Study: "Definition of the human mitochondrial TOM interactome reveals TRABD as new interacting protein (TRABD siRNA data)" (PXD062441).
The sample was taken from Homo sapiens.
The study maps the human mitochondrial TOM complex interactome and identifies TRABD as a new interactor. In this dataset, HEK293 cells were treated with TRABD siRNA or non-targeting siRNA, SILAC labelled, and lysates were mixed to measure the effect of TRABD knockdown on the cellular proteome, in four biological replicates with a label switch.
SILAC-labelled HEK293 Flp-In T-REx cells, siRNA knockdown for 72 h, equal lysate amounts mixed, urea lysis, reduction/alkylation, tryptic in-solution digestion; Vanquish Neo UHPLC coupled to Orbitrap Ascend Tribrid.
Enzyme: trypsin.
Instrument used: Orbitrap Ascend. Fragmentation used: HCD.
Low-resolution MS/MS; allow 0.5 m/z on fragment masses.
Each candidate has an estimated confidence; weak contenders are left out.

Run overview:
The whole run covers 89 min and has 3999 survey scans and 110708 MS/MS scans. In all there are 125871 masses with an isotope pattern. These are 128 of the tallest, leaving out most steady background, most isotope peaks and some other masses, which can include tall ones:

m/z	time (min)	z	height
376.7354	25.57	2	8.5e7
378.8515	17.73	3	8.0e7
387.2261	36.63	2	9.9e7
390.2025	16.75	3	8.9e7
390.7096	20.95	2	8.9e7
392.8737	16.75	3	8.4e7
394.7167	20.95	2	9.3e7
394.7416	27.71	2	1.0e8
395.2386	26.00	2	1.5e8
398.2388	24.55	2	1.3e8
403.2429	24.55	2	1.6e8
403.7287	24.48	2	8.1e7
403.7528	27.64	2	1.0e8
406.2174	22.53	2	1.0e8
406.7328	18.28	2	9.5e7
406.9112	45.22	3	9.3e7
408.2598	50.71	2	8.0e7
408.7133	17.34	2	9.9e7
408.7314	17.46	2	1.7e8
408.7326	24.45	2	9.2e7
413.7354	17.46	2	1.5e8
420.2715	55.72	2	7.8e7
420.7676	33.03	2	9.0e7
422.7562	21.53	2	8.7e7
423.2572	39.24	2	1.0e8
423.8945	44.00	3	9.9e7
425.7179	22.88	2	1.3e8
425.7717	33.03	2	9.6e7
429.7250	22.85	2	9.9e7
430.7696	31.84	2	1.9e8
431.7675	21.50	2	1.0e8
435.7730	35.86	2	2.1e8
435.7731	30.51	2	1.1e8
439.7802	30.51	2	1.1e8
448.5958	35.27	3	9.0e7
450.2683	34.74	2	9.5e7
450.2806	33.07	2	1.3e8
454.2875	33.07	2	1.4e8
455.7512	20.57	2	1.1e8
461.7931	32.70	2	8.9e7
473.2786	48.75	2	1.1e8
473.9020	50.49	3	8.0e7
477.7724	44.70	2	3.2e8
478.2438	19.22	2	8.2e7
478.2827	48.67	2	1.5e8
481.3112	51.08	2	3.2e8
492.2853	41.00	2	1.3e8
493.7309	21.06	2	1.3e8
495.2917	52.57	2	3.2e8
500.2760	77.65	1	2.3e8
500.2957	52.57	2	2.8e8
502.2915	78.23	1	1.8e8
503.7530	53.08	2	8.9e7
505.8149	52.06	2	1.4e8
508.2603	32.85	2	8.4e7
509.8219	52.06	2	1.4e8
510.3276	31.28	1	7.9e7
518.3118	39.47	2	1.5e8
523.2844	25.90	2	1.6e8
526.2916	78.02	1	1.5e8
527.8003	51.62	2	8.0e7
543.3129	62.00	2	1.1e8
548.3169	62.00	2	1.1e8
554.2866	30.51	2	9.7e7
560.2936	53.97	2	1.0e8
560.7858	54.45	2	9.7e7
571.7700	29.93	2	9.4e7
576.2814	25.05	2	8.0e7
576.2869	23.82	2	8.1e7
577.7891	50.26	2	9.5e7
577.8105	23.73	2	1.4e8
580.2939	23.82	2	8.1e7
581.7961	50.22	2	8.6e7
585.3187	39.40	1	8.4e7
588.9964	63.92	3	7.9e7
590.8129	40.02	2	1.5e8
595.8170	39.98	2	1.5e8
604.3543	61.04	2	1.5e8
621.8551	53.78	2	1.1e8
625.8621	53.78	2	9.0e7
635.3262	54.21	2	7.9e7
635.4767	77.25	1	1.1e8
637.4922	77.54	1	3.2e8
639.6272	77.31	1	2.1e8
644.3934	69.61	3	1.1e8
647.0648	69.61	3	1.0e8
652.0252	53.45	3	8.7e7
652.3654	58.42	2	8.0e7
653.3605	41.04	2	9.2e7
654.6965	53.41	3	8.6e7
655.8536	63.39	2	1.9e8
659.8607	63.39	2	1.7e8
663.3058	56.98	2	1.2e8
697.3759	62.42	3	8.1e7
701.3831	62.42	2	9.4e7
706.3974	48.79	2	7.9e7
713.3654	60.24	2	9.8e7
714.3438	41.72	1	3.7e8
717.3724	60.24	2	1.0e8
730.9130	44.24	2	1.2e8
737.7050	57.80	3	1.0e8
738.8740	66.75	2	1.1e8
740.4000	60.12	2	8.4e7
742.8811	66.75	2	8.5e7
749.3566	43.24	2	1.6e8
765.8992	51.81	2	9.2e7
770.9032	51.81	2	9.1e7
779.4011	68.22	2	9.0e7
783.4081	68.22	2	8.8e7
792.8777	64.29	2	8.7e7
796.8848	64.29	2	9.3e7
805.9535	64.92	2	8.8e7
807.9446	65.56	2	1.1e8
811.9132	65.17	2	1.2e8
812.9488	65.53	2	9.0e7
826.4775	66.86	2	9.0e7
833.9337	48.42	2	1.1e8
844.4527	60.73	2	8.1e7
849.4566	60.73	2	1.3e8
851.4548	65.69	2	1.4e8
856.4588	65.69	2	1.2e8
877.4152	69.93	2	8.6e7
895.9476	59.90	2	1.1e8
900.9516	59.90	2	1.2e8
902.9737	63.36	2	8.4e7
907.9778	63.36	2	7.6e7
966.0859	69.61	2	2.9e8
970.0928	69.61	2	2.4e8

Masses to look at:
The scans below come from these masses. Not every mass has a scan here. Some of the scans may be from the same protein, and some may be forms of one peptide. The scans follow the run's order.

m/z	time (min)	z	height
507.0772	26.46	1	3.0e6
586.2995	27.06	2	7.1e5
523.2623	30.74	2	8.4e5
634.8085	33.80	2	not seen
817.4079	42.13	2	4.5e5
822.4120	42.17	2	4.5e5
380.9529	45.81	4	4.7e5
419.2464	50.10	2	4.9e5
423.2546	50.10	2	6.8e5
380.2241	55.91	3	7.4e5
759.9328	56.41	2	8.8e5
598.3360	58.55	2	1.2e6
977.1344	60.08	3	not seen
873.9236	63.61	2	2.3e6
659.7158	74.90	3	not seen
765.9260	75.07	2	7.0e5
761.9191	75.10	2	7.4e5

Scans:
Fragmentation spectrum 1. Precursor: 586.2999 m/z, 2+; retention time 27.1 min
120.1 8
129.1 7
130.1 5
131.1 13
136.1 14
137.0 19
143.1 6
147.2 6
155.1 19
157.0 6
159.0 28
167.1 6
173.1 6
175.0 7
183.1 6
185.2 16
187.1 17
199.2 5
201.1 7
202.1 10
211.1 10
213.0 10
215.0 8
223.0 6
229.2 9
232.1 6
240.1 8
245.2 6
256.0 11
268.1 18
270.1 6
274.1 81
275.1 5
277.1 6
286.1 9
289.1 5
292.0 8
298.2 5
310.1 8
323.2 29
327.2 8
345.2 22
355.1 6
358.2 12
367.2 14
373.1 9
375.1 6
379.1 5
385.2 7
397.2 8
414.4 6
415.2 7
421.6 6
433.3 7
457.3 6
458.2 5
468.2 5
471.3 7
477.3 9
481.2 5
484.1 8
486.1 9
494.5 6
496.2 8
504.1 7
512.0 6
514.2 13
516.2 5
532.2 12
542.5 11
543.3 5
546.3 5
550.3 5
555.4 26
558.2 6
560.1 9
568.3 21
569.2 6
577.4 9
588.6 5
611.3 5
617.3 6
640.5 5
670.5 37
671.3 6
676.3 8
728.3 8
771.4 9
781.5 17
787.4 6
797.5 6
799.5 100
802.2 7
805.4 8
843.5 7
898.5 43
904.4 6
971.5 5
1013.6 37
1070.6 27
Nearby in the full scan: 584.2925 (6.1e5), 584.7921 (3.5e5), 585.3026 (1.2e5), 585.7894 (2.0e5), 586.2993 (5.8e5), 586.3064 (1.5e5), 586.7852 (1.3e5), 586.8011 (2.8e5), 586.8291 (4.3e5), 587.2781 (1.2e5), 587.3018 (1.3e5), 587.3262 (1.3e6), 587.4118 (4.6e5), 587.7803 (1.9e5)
Best candidate: TGDVEDSTVLK[+8.0142]
Assignment confidence: confident
From: FAS-associated factor 1 (FAF1, Q9UNN5)
What each peak is: 799.5 = y(7) | 274.1 = b(3) | 898.5 = y(8) | 1013.6 = y(9) | 670.5 = y(6) | 159.0 = b(2) | 1070.6 = y(10) | 555.4 = y(5) | 345.2 = a(4) | 155.1 = y(1) | 137.0 = y(1)-H2O | 268.1 = y(2) | 781.5 = y(7)-H2O | 367.2 = y(3) | 131.1 = a(2) | 256.0 = b(3)-H2O | 373.1 = b(4) | 577.4 = precursor-H2O++ | 484.1 = b(5)-H2O | 805.4 = b(8) | 904.4 = b(9) | 787.4 = b(8)-H2O | 355.1 = b(4)-H2O | 617.3 = b(6) | 468.2 = y(4)

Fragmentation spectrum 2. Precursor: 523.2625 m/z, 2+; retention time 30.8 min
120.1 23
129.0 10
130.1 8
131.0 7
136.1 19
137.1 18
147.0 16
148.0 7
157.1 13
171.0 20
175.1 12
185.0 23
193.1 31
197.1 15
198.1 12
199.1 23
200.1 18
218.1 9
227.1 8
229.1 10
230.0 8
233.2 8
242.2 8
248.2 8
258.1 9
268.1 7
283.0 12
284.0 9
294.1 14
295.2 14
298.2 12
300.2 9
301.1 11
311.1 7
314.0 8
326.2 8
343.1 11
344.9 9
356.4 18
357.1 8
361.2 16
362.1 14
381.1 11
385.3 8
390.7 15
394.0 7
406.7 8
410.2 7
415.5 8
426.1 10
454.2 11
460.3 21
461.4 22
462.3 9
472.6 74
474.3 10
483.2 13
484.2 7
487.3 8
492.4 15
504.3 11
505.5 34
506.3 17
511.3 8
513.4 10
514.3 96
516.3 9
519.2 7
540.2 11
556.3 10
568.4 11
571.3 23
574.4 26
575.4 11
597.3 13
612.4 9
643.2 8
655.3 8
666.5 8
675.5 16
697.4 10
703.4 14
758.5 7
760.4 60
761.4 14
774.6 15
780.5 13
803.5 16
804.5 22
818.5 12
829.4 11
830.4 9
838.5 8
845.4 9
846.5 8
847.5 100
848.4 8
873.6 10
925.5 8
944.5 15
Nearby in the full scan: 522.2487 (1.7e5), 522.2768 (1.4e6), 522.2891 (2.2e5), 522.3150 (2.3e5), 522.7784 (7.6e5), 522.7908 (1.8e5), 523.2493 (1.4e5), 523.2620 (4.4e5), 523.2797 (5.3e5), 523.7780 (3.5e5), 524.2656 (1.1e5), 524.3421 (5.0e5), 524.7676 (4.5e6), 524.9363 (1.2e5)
Best candidate: TPSGEFLER[+10.0083]
Assignment confidence: confident
From: FAS-associated factor 1 (FAF1, Q9UNN5)
What each peak is: 847.5 = y(7) | 514.3 = precursor-H2O++ | 472.6 = y(8)++ | 760.4 = y(6) | 574.4 = y(4) | 199.1 = b(2) | 120.1 = imm F | 185.0 = y(1) | 171.0 = a(2) | 944.5 = y(8) | 703.4 = y(5) | 761.4 = y(6) iso1 | 454.2 = b(5)-H2O | 343.1 = b(4) | 575.4 = y(4) iso1 | 258.1 = a(3) | 314.0 = y(2) | 848.4 = y(7) iso1 | 268.1 = b(3)-H2O | 410.2 = y(3)-NH3

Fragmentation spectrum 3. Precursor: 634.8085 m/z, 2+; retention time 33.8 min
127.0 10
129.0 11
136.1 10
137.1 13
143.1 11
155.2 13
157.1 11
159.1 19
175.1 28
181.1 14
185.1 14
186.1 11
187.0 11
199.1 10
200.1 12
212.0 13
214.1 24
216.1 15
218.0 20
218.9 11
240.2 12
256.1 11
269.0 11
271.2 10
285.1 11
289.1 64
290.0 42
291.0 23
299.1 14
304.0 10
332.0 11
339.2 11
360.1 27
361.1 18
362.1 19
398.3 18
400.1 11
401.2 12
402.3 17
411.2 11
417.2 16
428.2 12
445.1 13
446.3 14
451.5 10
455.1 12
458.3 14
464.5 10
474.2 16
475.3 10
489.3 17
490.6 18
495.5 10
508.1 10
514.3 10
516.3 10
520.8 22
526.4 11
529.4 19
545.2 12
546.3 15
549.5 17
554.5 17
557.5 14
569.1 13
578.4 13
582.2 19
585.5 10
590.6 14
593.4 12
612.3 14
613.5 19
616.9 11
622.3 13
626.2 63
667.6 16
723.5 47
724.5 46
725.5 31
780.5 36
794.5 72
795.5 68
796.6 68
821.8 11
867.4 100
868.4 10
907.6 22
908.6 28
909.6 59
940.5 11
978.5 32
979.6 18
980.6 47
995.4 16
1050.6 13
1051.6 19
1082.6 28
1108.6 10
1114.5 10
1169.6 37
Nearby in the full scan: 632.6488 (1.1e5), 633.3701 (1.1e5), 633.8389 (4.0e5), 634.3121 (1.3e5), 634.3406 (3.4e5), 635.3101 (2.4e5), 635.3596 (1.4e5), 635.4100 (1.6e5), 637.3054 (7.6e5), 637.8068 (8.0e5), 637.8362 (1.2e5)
Best candidate: VSSQSFSEIER
Assignment confidence: confident
From: ADP-ribosylation factor GTPase-activating protein 2 (ARFGAP2, Q8N6H7)
What each peak is: 867.4 = y(7) | 626.2 = precursor-H2O++ | 723.5 = b(7) | 1169.6 = y(10) | 780.5 = y(6) | 978.5 = y(8)-NH3 | 175.1 = y(1) | 1082.6 = y(9) | 159.1 = a(2) | 979.6 = y(8)-NH3 iso1 | 489.3 = b(5) | 402.3 = b(4) | 995.4 = y(8) | 417.2 = y(3) | 546.3 = y(4) | 187.0 = b(2) | 868.4 = y(7) iso1 | 585.5 = y(10)++

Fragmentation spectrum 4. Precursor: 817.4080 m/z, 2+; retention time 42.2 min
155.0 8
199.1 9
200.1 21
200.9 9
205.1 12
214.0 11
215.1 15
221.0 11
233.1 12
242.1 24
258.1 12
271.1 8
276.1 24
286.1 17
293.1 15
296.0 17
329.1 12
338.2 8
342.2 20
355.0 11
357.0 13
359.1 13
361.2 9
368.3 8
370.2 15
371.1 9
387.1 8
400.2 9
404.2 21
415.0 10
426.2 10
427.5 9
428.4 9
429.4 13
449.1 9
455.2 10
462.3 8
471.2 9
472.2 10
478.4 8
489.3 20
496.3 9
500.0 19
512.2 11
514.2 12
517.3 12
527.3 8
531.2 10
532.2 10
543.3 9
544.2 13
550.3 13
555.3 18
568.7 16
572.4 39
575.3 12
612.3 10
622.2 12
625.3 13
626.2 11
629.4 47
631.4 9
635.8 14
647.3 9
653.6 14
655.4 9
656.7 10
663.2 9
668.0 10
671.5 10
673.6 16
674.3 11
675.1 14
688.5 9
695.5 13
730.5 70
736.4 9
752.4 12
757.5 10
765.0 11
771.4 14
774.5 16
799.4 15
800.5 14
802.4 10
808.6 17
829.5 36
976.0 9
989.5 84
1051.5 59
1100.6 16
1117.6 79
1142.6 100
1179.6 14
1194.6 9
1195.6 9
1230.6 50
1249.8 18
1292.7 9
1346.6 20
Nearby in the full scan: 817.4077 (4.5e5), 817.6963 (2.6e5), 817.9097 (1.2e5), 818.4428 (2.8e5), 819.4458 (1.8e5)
Best candidate: FGAQLQC[+57.0215]VTGPQATR
Assignment confidence: confident
From: Plexin-B2 (PLXNB2, O15031)
What each peak is: 1142.6 = b(11)-NH3 | 989.5 = y(9) | 1117.6 = y(10) | 730.5 = y(7) | 1230.6 = y(11) | 629.4 = y(6) | 572.4 = y(5) | 829.5 = y(8) | 276.1 = b(3) or y(2) | 404.2 = b(4) | 489.3 = a(5) | 555.3 = y(5)-NH3 | 808.6 = precursor-H2O++ | 517.3 = b(5) | 205.1 = b(2) | 258.1 = b(3)-H2O | 612.3 = y(6)-NH3 | 387.1 = b(4)-NH3

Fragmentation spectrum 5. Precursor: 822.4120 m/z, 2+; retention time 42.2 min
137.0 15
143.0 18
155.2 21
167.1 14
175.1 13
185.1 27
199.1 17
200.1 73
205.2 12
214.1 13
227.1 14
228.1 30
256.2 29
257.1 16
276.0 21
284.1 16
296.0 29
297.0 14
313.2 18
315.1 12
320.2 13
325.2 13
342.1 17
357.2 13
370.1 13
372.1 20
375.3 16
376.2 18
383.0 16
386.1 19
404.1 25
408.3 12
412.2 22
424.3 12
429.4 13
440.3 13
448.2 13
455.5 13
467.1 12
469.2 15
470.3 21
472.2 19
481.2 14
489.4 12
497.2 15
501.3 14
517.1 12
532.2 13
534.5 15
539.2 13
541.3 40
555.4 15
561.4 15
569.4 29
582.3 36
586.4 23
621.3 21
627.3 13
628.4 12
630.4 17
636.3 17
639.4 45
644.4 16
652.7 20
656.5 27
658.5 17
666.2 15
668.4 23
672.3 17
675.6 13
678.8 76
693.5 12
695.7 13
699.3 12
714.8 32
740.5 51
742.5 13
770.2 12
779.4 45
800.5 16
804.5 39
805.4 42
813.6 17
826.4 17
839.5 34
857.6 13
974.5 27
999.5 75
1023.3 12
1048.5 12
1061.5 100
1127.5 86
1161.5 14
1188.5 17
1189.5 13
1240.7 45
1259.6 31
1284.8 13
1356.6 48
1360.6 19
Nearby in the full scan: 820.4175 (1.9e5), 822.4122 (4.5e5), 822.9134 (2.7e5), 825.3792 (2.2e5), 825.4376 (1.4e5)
Relative to scan 4, this peptide measures about 10.01 Da heavier. The peaks in common include scan 4's b(2), b(4) and b(5). Shifted by that mass: that scan's y(5) to 582.3, y(6) to 639.4, y(7) to 740.5, y(8) to 839.5, y(9) to 999.5.
Best candidate: FGAQLQC[+57.0215]VTGPQATR[+10.0083]
Assignment confidence: confident
From: Plexin-B2 (PLXNB2, O15031)
What each peak is: 1127.5 = y(10) | 999.5 = y(9) | 740.5 = y(7) | 1240.7 = y(11) | 639.4 = y(6) | 805.4 = b(7) | 582.3 = y(5) | 839.5 = y(8) | 185.1 = y(1) | 404.1 = b(4) | 276.0 = b(3) | 386.1 = b(4)-H2O | 376.2 = a(4) | 813.6 = precursor-H2O++ | 357.2 = y(3) | 627.3 = b(6)-H2O | 517.1 = b(5) | 205.2 = b(2) | 489.4 = a(5)

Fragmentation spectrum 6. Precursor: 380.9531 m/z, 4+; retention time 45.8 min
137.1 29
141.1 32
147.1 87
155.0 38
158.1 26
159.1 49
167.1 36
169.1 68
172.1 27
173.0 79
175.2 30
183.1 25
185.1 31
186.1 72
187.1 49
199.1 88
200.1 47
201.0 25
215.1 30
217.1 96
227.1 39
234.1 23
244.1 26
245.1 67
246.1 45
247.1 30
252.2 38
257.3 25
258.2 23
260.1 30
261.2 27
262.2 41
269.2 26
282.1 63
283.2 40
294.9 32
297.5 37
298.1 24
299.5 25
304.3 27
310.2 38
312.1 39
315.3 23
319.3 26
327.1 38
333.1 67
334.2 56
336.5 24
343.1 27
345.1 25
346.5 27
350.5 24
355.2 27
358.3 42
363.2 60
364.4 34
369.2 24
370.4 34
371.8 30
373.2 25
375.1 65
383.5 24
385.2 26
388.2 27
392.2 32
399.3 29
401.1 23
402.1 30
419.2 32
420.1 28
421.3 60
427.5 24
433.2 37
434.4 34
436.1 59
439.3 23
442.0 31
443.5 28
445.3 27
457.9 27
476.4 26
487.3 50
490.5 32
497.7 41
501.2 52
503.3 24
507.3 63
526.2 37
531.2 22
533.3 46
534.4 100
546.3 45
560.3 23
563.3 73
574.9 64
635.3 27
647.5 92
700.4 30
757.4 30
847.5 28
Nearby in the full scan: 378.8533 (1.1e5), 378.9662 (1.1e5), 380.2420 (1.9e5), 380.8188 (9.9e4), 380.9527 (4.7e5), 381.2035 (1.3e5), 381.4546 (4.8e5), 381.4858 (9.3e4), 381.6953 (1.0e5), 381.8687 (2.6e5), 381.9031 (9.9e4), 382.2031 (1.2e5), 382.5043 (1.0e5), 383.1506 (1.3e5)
Best candidate: none found

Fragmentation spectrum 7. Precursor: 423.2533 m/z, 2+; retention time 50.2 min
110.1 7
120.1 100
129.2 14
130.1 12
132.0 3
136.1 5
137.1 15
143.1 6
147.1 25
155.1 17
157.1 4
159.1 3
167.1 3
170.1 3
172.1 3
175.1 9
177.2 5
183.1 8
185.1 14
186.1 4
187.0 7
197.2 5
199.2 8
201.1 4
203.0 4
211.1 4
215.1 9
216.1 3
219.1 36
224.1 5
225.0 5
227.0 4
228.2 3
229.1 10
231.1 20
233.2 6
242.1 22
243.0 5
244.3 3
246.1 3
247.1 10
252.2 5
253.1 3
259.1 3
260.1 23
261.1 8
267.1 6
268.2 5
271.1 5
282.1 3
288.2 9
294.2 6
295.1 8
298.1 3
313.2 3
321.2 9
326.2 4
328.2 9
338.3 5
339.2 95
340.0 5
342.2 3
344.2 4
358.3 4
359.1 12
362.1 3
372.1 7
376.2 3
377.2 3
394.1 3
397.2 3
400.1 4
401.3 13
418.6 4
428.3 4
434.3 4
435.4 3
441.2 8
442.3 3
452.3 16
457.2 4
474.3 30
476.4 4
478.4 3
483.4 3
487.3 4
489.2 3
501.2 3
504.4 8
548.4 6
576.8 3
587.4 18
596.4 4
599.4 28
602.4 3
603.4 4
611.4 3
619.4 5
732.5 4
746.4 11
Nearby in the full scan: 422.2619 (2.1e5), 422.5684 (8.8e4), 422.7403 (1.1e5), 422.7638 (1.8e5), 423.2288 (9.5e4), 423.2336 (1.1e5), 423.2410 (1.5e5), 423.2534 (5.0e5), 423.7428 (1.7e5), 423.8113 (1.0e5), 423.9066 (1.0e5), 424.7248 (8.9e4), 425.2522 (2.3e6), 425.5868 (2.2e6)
Best candidate: VFFLPSK[+8.0142]
Assignment confidence: confident
From: Plexin-B2 (PLXNB2, O15031)
What each peak is: 120.1 = imm F | 339.2 = y(3) | 219.1 = a(2) | 599.4 = y(5) | 242.1 = y(2) | 155.1 = y(1) | 452.3 = y(4) | 137.1 = y(1)-H2O | 746.4 = y(6) | 229.1 = b(2)-H2O | 247.1 = b(2) | 321.2 = y(3)-H2O | 434.3 = y(4)-H2O | 376.2 = b(3)-H2O | 394.1 = b(3)

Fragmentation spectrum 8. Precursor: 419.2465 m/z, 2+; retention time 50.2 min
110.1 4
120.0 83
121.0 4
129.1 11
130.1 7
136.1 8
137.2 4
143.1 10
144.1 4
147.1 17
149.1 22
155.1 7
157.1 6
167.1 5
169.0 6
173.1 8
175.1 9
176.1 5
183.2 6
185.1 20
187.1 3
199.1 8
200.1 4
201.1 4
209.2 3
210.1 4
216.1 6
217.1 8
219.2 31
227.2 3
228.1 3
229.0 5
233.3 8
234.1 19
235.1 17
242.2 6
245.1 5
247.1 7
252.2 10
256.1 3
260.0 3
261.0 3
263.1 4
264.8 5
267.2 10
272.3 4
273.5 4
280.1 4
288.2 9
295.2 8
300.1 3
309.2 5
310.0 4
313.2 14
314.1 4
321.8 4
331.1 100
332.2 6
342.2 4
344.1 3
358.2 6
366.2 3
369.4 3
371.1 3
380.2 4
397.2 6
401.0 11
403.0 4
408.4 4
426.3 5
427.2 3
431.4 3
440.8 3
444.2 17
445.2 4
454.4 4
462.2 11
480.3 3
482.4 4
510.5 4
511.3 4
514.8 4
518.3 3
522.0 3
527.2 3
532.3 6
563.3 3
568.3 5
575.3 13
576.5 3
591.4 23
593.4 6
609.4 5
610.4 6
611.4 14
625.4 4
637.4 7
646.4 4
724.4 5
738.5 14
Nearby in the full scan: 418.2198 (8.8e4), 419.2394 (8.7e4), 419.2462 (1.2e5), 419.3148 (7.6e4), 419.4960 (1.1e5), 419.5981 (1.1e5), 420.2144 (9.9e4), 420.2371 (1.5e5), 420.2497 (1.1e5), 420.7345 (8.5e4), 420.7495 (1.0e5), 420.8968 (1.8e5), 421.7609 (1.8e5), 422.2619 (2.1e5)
Compared with scan 7, the neutral mass is about 8.01 Da lighter. Shared peaks include that scan's b(2). Moved by the same mass: scan 7's y(1) to 147.1, y(2) to 234.1, y(3) to 331.1, y(4) to 444.2, y(5) to 591.4.
Best candidate: VFFLPSK
Assignment confidence: confident
From: Plexin-B2 (PLXNB2, O15031)
What each peak is: 331.1 = y(3) | 120.0 = imm F | 219.2 = a(2) | 591.4 = y(5) | 234.1 = y(2) | 147.1 = y(1) | 444.2 = y(4) | 313.2 = y(3)-H2O | 738.5 = y(6) | 129.1 = y(1)-H2O | 217.1 = y(2)-NH3 | 247.1 = b(2) | 216.1 = y(2)-H2O | 445.2 = y(4) iso1 | 366.2 = a(3)

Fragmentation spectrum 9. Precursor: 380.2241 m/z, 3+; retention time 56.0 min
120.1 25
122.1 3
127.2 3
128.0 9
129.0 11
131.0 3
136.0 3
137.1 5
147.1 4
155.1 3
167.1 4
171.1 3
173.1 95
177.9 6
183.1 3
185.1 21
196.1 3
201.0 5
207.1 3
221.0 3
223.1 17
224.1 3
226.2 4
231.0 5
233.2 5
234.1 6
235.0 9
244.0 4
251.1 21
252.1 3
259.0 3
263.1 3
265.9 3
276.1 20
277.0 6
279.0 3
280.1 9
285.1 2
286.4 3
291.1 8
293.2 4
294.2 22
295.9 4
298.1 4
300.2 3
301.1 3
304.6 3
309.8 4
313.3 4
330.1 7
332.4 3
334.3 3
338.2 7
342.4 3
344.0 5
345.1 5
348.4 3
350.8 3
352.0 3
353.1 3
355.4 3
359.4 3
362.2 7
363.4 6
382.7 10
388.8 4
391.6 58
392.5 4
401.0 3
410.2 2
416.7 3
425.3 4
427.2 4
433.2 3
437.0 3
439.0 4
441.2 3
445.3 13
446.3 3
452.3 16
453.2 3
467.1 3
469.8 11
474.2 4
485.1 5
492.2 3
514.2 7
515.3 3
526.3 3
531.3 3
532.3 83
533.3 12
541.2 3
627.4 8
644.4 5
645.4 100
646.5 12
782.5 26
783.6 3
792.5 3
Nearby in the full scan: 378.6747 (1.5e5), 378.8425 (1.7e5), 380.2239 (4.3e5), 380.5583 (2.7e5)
Best candidate: SLGVHLSFIR[+10.0083]
Assignment confidence: confident
From: ADP-ribosylation factor GTPase-activating protein 2 (ARFGAP2, Q8N6H7) (or a close relative)
What each peak is: 645.4 = y(5) | 173.1 = a(2) | 532.3 = y(4) | 391.6 = y(6)++ | 782.5 = y(6) | 120.1 = imm F | 185.1 = y(1) | 223.1 = y(3)++ | 445.3 = y(3) | 533.3 = y(4) iso1 | 646.5 = y(5) iso1 | 469.8 = y(8)++ | 382.7 = y(6)-H2O++ | 280.1 = y(2)-H2O | 627.4 = y(5)-H2O | 783.6 = y(6) iso1 | 446.3 = y(3) iso1

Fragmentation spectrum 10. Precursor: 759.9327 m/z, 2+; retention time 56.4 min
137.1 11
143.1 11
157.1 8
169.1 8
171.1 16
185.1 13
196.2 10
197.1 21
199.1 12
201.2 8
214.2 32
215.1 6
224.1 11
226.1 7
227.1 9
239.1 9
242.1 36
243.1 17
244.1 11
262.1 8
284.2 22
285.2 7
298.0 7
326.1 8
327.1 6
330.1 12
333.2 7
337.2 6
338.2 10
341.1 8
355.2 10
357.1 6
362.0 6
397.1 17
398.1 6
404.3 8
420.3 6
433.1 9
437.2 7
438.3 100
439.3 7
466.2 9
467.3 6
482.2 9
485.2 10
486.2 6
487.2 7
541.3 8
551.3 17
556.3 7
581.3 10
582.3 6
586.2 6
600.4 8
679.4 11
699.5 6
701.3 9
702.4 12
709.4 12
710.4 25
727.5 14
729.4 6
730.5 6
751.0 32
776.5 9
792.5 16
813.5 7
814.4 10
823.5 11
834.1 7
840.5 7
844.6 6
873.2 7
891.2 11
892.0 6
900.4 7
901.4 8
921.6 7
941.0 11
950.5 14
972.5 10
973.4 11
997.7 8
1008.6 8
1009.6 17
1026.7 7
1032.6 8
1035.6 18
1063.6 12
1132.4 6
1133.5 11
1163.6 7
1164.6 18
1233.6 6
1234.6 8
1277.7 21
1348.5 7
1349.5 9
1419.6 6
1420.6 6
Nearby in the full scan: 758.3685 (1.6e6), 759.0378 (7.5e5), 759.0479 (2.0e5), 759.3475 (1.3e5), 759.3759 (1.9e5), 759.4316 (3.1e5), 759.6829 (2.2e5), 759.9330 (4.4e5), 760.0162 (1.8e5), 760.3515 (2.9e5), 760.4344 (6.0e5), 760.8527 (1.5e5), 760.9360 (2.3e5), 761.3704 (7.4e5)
Best candidate: QILENELQIPVSK[+8.0142]
Assignment confidence: confident
From: FAS-associated factor 1 (FAF1, Q9UNN5)
What each peak is: 438.3 = y(4) | 242.1 = y(2) or b(2) | 214.2 = a(2) | 751.0 = precursor-H2O++ | 1277.7 = y(11) or b(11) | 1164.6 = y(10) | 1035.6 = y(9) | 551.3 = y(5) | 792.5 = y(7) | 727.5 = b(6) | 950.5 = b(8)-H2O | 709.4 = b(6)-H2O | 1063.6 = b(9)-H2O | 224.1 = b(2)-H2O or y(2)-H2O | 679.4 = y(6) | 137.1 = y(1)-H2O | 338.2 = b(3)-NH3 | 355.2 = b(3) | 581.3 = b(5)-NH3 | 466.2 = b(4)-H2O | 341.1 = y(3) | 439.3 = y(4) iso1 | 921.6 = y(8) | 840.5 = b(7) | 337.2 = b(3)-H2O | 420.3 = y(4)-H2O

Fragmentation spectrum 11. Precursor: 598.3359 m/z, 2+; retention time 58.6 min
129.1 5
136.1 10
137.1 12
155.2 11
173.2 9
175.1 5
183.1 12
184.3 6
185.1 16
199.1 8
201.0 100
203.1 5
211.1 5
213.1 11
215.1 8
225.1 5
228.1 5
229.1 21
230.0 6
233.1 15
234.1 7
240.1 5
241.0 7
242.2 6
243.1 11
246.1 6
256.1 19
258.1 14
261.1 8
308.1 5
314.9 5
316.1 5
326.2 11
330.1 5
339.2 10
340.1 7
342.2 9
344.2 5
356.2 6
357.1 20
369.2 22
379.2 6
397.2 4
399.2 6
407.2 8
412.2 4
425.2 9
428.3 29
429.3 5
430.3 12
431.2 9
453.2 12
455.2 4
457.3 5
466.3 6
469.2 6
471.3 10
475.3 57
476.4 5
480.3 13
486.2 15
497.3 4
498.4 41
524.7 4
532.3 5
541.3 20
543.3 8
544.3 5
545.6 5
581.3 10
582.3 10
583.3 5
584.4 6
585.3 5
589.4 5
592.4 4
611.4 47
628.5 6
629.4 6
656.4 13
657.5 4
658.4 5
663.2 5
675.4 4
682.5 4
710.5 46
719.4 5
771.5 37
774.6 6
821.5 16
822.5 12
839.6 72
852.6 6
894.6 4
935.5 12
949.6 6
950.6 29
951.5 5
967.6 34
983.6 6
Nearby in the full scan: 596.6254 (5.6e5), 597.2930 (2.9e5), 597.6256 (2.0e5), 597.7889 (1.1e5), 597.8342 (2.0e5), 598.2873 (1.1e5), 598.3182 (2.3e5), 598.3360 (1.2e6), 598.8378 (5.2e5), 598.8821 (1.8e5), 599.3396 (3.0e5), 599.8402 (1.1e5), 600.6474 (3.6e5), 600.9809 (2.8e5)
Best candidate: DLQEVIELTK[+8.0142]
Assignment confidence: confident
From: Survival of motor neuron-related-splicing factor 30 (SMNDC1, O75940)
What each peak is: 201.0 = a(2) | 839.6 = y(7) | 475.3 = y(8)-H2O++ | 611.4 = y(5) | 710.5 = y(6) | 498.4 = y(4) | 967.6 = y(8) | 950.6 = y(8)-NH3 | 369.2 = y(3) | 229.1 = b(2) | 357.1 = b(3) | 256.1 = y(2) | 821.5 = y(7)-H2O | 486.2 = b(4) | 480.3 = y(4)-H2O | 137.1 = y(1)-H2O | 155.2 = y(1) | 339.2 = b(3)-H2O | 469.2 = b(4)-NH3 | 949.6 = y(8)-H2O | 951.5 = y(8)-NH3 iso1 | 585.3 = b(5) | 211.1 = b(2)-H2O

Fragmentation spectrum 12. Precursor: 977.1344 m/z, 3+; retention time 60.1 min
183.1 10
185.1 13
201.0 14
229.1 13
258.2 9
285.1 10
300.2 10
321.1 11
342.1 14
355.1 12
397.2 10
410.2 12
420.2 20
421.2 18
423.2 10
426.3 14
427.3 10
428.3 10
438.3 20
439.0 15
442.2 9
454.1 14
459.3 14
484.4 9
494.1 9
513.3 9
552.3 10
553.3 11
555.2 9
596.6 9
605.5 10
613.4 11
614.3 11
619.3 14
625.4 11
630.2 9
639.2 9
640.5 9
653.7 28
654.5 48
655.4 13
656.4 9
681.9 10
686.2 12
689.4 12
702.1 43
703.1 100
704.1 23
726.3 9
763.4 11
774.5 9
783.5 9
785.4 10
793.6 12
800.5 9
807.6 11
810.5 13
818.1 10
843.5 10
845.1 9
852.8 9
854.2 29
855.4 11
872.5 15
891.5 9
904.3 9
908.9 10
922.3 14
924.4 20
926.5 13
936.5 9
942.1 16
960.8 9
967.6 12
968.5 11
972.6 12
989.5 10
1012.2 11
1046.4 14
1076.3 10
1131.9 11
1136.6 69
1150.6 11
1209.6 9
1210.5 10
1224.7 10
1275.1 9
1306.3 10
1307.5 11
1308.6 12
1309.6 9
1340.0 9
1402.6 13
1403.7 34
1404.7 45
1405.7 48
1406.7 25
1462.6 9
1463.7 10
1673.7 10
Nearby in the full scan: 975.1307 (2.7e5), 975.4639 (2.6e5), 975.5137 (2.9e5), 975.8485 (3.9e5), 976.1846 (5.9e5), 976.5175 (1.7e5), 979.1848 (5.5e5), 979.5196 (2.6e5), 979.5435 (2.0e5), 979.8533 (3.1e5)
Best candidate: DLLSTQPSETLASSDSFASTQPTHSWK[+8.0142]
Assignment confidence: probable
From: Survival of motor neuron-related-splicing factor 30 (SMNDC1, O75940)
What each peak is: 1136.6 = y(21)++ | 342.1 = b(3) | 229.1 = b(2) | 410.2 = y(3)-H2O | 763.4 = y(6) | 1150.6 = y(10) | 428.3 = y(3) | 1673.7 = y(15) | 891.5 = y(7)

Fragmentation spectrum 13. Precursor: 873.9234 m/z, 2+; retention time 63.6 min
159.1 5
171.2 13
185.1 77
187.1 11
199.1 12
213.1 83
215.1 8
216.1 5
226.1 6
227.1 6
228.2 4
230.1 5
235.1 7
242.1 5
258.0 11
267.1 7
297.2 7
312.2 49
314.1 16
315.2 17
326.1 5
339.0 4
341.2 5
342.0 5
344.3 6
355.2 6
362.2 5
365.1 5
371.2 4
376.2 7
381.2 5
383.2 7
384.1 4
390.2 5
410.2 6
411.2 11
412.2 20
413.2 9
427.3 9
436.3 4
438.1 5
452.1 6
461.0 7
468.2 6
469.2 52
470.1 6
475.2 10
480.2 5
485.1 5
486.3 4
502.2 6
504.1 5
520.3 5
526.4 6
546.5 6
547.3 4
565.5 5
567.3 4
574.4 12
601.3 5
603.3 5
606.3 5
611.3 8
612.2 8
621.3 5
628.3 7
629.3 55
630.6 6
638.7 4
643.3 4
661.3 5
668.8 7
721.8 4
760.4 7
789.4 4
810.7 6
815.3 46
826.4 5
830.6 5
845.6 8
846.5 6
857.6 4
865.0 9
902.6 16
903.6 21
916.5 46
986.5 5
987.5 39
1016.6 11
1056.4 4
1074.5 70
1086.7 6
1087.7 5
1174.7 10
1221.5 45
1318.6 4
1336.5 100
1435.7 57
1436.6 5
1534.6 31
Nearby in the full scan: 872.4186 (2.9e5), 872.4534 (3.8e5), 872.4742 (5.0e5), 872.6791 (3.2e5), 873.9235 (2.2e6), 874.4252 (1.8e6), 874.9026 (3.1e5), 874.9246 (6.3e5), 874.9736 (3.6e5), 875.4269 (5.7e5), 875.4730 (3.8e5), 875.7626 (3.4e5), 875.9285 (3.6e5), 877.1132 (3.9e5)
Best candidate: LVVVDFSATWC[+57.0215]GPC[+57.0215]K[+8.0142]
Assignment confidence: confident
From: Thioredoxin (TXN, P10599)
What each peak is: 1336.5 = y(11) | 213.1 = b(2) | 185.1 = a(2) | 1074.5 = y(9) | 1435.7 = y(12) | 629.3 = y(5) | 469.2 = y(4) | 312.2 = b(3) | 815.3 = y(6) | 916.5 = y(7) | 1221.5 = y(10) | 987.5 = y(8) | 1534.6 = y(13) | 412.2 = y(3) | 315.2 = y(2) | 411.2 = b(4) | 865.0 = precursor-H2O++ | 611.3 = y(5)-H2O or y(10)++ | 668.8 = y(11)++ | 297.2 = y(2)-H2O | 383.2 = a(4) | 760.4 = b(7) | 526.4 = b(5) | 470.1 = y(4) iso1 | 159.1 = imm W | 1436.6 = y(12) iso1 | 1056.4 = y(9)-H2O

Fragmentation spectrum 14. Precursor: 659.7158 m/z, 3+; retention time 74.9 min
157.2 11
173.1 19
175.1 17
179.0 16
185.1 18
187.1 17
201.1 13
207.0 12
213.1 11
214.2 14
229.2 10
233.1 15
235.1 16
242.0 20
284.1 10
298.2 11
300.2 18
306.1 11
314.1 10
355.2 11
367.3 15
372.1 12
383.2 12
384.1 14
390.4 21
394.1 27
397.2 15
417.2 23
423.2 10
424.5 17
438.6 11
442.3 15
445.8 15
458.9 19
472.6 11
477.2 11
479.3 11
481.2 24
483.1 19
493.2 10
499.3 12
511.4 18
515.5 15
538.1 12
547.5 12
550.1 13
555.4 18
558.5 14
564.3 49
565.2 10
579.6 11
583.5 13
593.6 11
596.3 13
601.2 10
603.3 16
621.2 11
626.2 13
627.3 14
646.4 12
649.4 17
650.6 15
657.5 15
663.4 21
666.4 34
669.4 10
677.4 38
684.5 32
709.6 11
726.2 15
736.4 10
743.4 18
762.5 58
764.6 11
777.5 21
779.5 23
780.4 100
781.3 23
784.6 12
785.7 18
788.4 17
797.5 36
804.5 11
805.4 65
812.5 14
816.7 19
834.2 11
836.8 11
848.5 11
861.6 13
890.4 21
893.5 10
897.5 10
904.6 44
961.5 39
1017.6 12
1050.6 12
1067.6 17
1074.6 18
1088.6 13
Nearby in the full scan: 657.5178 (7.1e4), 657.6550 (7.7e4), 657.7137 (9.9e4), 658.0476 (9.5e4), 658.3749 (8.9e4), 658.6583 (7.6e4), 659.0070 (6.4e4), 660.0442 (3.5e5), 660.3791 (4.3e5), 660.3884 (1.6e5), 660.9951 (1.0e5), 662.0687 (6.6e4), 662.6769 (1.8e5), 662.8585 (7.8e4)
Best candidate: QIIISEIISSLPSIVNDK[+8.0142]
Assignment confidence: confident
From: Pumilio homolog 3 (PUM3, Q15397)
What each peak is: 780.4 = y(7) | 797.5 = b(7) or b(15)++ | 666.4 = b(6)-H2O | 684.5 = b(6) | 779.5 = b(7)-H2O | 781.3 = y(7) iso1 | 555.4 = b(5) | 1067.6 = y(10) | 384.1 = y(3) | 596.3 = y(5) | 355.2 = b(3) | 893.5 = y(8)

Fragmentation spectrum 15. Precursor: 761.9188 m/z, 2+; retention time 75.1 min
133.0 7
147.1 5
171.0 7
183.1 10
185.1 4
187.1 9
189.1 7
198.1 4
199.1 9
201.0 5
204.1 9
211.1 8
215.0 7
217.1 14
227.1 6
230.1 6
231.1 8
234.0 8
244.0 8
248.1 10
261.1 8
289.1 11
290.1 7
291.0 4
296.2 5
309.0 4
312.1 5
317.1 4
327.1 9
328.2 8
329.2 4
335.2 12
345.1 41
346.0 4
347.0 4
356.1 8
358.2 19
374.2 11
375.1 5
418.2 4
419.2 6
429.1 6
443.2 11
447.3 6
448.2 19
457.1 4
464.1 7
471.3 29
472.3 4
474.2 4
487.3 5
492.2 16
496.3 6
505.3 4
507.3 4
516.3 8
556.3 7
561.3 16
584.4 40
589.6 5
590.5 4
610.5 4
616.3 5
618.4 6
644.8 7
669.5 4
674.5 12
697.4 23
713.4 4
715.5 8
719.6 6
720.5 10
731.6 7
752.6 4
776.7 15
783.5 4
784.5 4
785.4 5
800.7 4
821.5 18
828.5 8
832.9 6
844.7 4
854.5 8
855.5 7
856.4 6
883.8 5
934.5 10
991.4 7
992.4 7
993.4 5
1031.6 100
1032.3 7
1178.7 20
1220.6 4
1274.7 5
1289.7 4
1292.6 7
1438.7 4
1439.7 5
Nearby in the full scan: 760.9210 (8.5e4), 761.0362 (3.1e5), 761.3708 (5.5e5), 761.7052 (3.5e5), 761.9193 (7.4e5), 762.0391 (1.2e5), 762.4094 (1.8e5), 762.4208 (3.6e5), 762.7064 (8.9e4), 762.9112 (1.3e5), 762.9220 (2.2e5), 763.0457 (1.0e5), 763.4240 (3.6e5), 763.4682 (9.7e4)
Best candidate: TDQFPLFLIIMGK
Assignment confidence: confident
From: FAS-associated factor 1 (FAF1, Q9UNN5)
What each peak is: 1031.6 = y(9) | 345.1 = b(3) | 1178.7 = y(10) | 448.2 = y(4) | 821.5 = y(7) | 492.2 = b(4) | 561.3 = y(5) | 217.1 = b(2) | 335.2 = y(3) | 674.5 = y(6) | 934.5 = y(8) | 199.1 = b(2)-H2O | 327.1 = b(3)-H2O | 187.1 = y(2)-NH3 | 204.1 = y(2) | 516.3 = y(9)++ | 189.1 = a(2) | 464.1 = a(4) | 147.1 = y(1) | 474.2 = b(4)-H2O | 1289.7 = y(11)-NH3

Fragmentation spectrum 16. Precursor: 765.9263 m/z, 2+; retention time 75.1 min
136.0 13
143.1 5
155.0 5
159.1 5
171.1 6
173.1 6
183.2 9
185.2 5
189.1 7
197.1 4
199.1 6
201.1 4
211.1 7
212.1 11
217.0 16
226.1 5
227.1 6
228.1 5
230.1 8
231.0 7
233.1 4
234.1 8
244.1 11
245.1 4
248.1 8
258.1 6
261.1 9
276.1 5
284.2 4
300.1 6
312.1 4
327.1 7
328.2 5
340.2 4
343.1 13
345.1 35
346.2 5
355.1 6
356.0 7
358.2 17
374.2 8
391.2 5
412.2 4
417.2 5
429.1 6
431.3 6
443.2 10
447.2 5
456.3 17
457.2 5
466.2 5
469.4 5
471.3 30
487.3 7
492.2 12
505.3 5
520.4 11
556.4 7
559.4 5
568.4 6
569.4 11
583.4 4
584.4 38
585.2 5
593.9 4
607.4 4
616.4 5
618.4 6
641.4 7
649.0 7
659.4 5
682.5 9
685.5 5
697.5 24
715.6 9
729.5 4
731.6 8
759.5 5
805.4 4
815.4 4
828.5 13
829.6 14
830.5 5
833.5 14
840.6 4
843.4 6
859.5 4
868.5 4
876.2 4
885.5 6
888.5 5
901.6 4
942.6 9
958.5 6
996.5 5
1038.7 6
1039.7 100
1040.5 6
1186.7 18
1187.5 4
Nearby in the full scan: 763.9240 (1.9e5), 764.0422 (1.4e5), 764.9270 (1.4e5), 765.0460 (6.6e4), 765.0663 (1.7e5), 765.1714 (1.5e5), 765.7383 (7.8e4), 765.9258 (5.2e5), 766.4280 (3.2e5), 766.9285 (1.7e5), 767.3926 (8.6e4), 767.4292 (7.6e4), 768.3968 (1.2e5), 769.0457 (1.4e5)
Relative to scan 15, this peptide measures about 8.01 Da heavier. Recurring here: scan 15's b(2), b(3) and b(4). Shifted by that mass: that scan's y(1) to 155.0, y(2) to 212.1, y(3) to 343.1, y(4) to 456.3, y(5) to 569.4.
Best candidate: TDQFPLFLIIMGK[+8.0142]
Assignment confidence: confident
From: FAS-associated factor 1 (FAF1, Q9UNN5)
What each peak is: 1039.7 = y(9) | 345.1 = b(3) | 1186.7 = y(10) | 456.3 = y(4) | 217.0 = b(2) | 829.6 = y(7) | 343.1 = y(3) | 492.2 = b(4) | 569.4 = y(5) | 520.4 = y(9)++ | 212.1 = y(2) | 715.6 = y(12)++ | 942.6 = y(8) | 682.5 = y(6) | 189.1 = a(2) | 327.1 = b(3)-H2O | 199.1 = b(2)-H2O | 155.0 = y(1) | 830.5 = y(7) iso1 | 457.2 = y(4) iso1 | 1187.5 = y(10) iso1

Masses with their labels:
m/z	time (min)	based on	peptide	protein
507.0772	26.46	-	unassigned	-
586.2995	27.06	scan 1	TGDVEDSTVLK[+8.0142]	FAF1
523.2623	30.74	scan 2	TPSGEFLER[+10.0083]	FAF1
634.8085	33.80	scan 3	VSSQSFSEIER	ARFGAP2
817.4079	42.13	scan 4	FGAQLQC[+57.0215]VTGPQATR	PLXNB2
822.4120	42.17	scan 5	FGAQLQC[+57.0215]VTGPQATR[+10.0083]	PLXNB2
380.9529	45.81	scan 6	unassigned	-
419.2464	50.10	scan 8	VFFLPSK	PLXNB2
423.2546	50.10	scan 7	VFFLPSK[+8.0142]	PLXNB2
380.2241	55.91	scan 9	SLGVHLSFIR[+10.0083]	ARFGAP2 (or a close relative)
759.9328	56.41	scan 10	QILENELQIPVSK[+8.0142]	FAF1
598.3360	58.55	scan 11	DLQEVIELTK[+8.0142]	SMNDC1
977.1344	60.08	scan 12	DLLSTQPSETLASSDSFASTQPTHSWK[+8.0142]	SMNDC1
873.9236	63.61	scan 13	LVVVDFSATWC[+57.0215]GPC[+57.0215]K[+8.0142]	TXN
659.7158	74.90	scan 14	QIIISEIISSLPSIVNDK[+8.0142]	PUM3
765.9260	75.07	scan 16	TDQFPLFLIIMGK[+8.0142]	FAF1
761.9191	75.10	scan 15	TDQFPLFLIIMGK	FAF1

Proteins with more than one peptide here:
- Scans 1, 2, 10, 15 and 16: 4 peptides of FAS-associated factor 1 (FAF1, Q9UNN5). These scans cover residues 127-139, 147-157, 445-457 and 580-588 of its 650 residues.
- Scans 3 and 9: 2 peptides of ADP-ribosylation factor GTPase-activating protein 2 (ARFGAP2, Q8N6H7). These scans cover residues 55-64 and 236-246 of its 521 residues. 1 of the peptides could also come from a close relative.
- Scans 4, 5, 7 and 8: 2 peptides of Plexin-B2 (PLXNB2, O15031). These scans cover residues 942-956 and 1284-1290 of its 1838 residues.
- Scans 11 and 12: 2 peptides of Survival of motor neuron-related-splicing factor 30 (SMNDC1, O75940). These scans cover residues 38-74 of its 238 residues.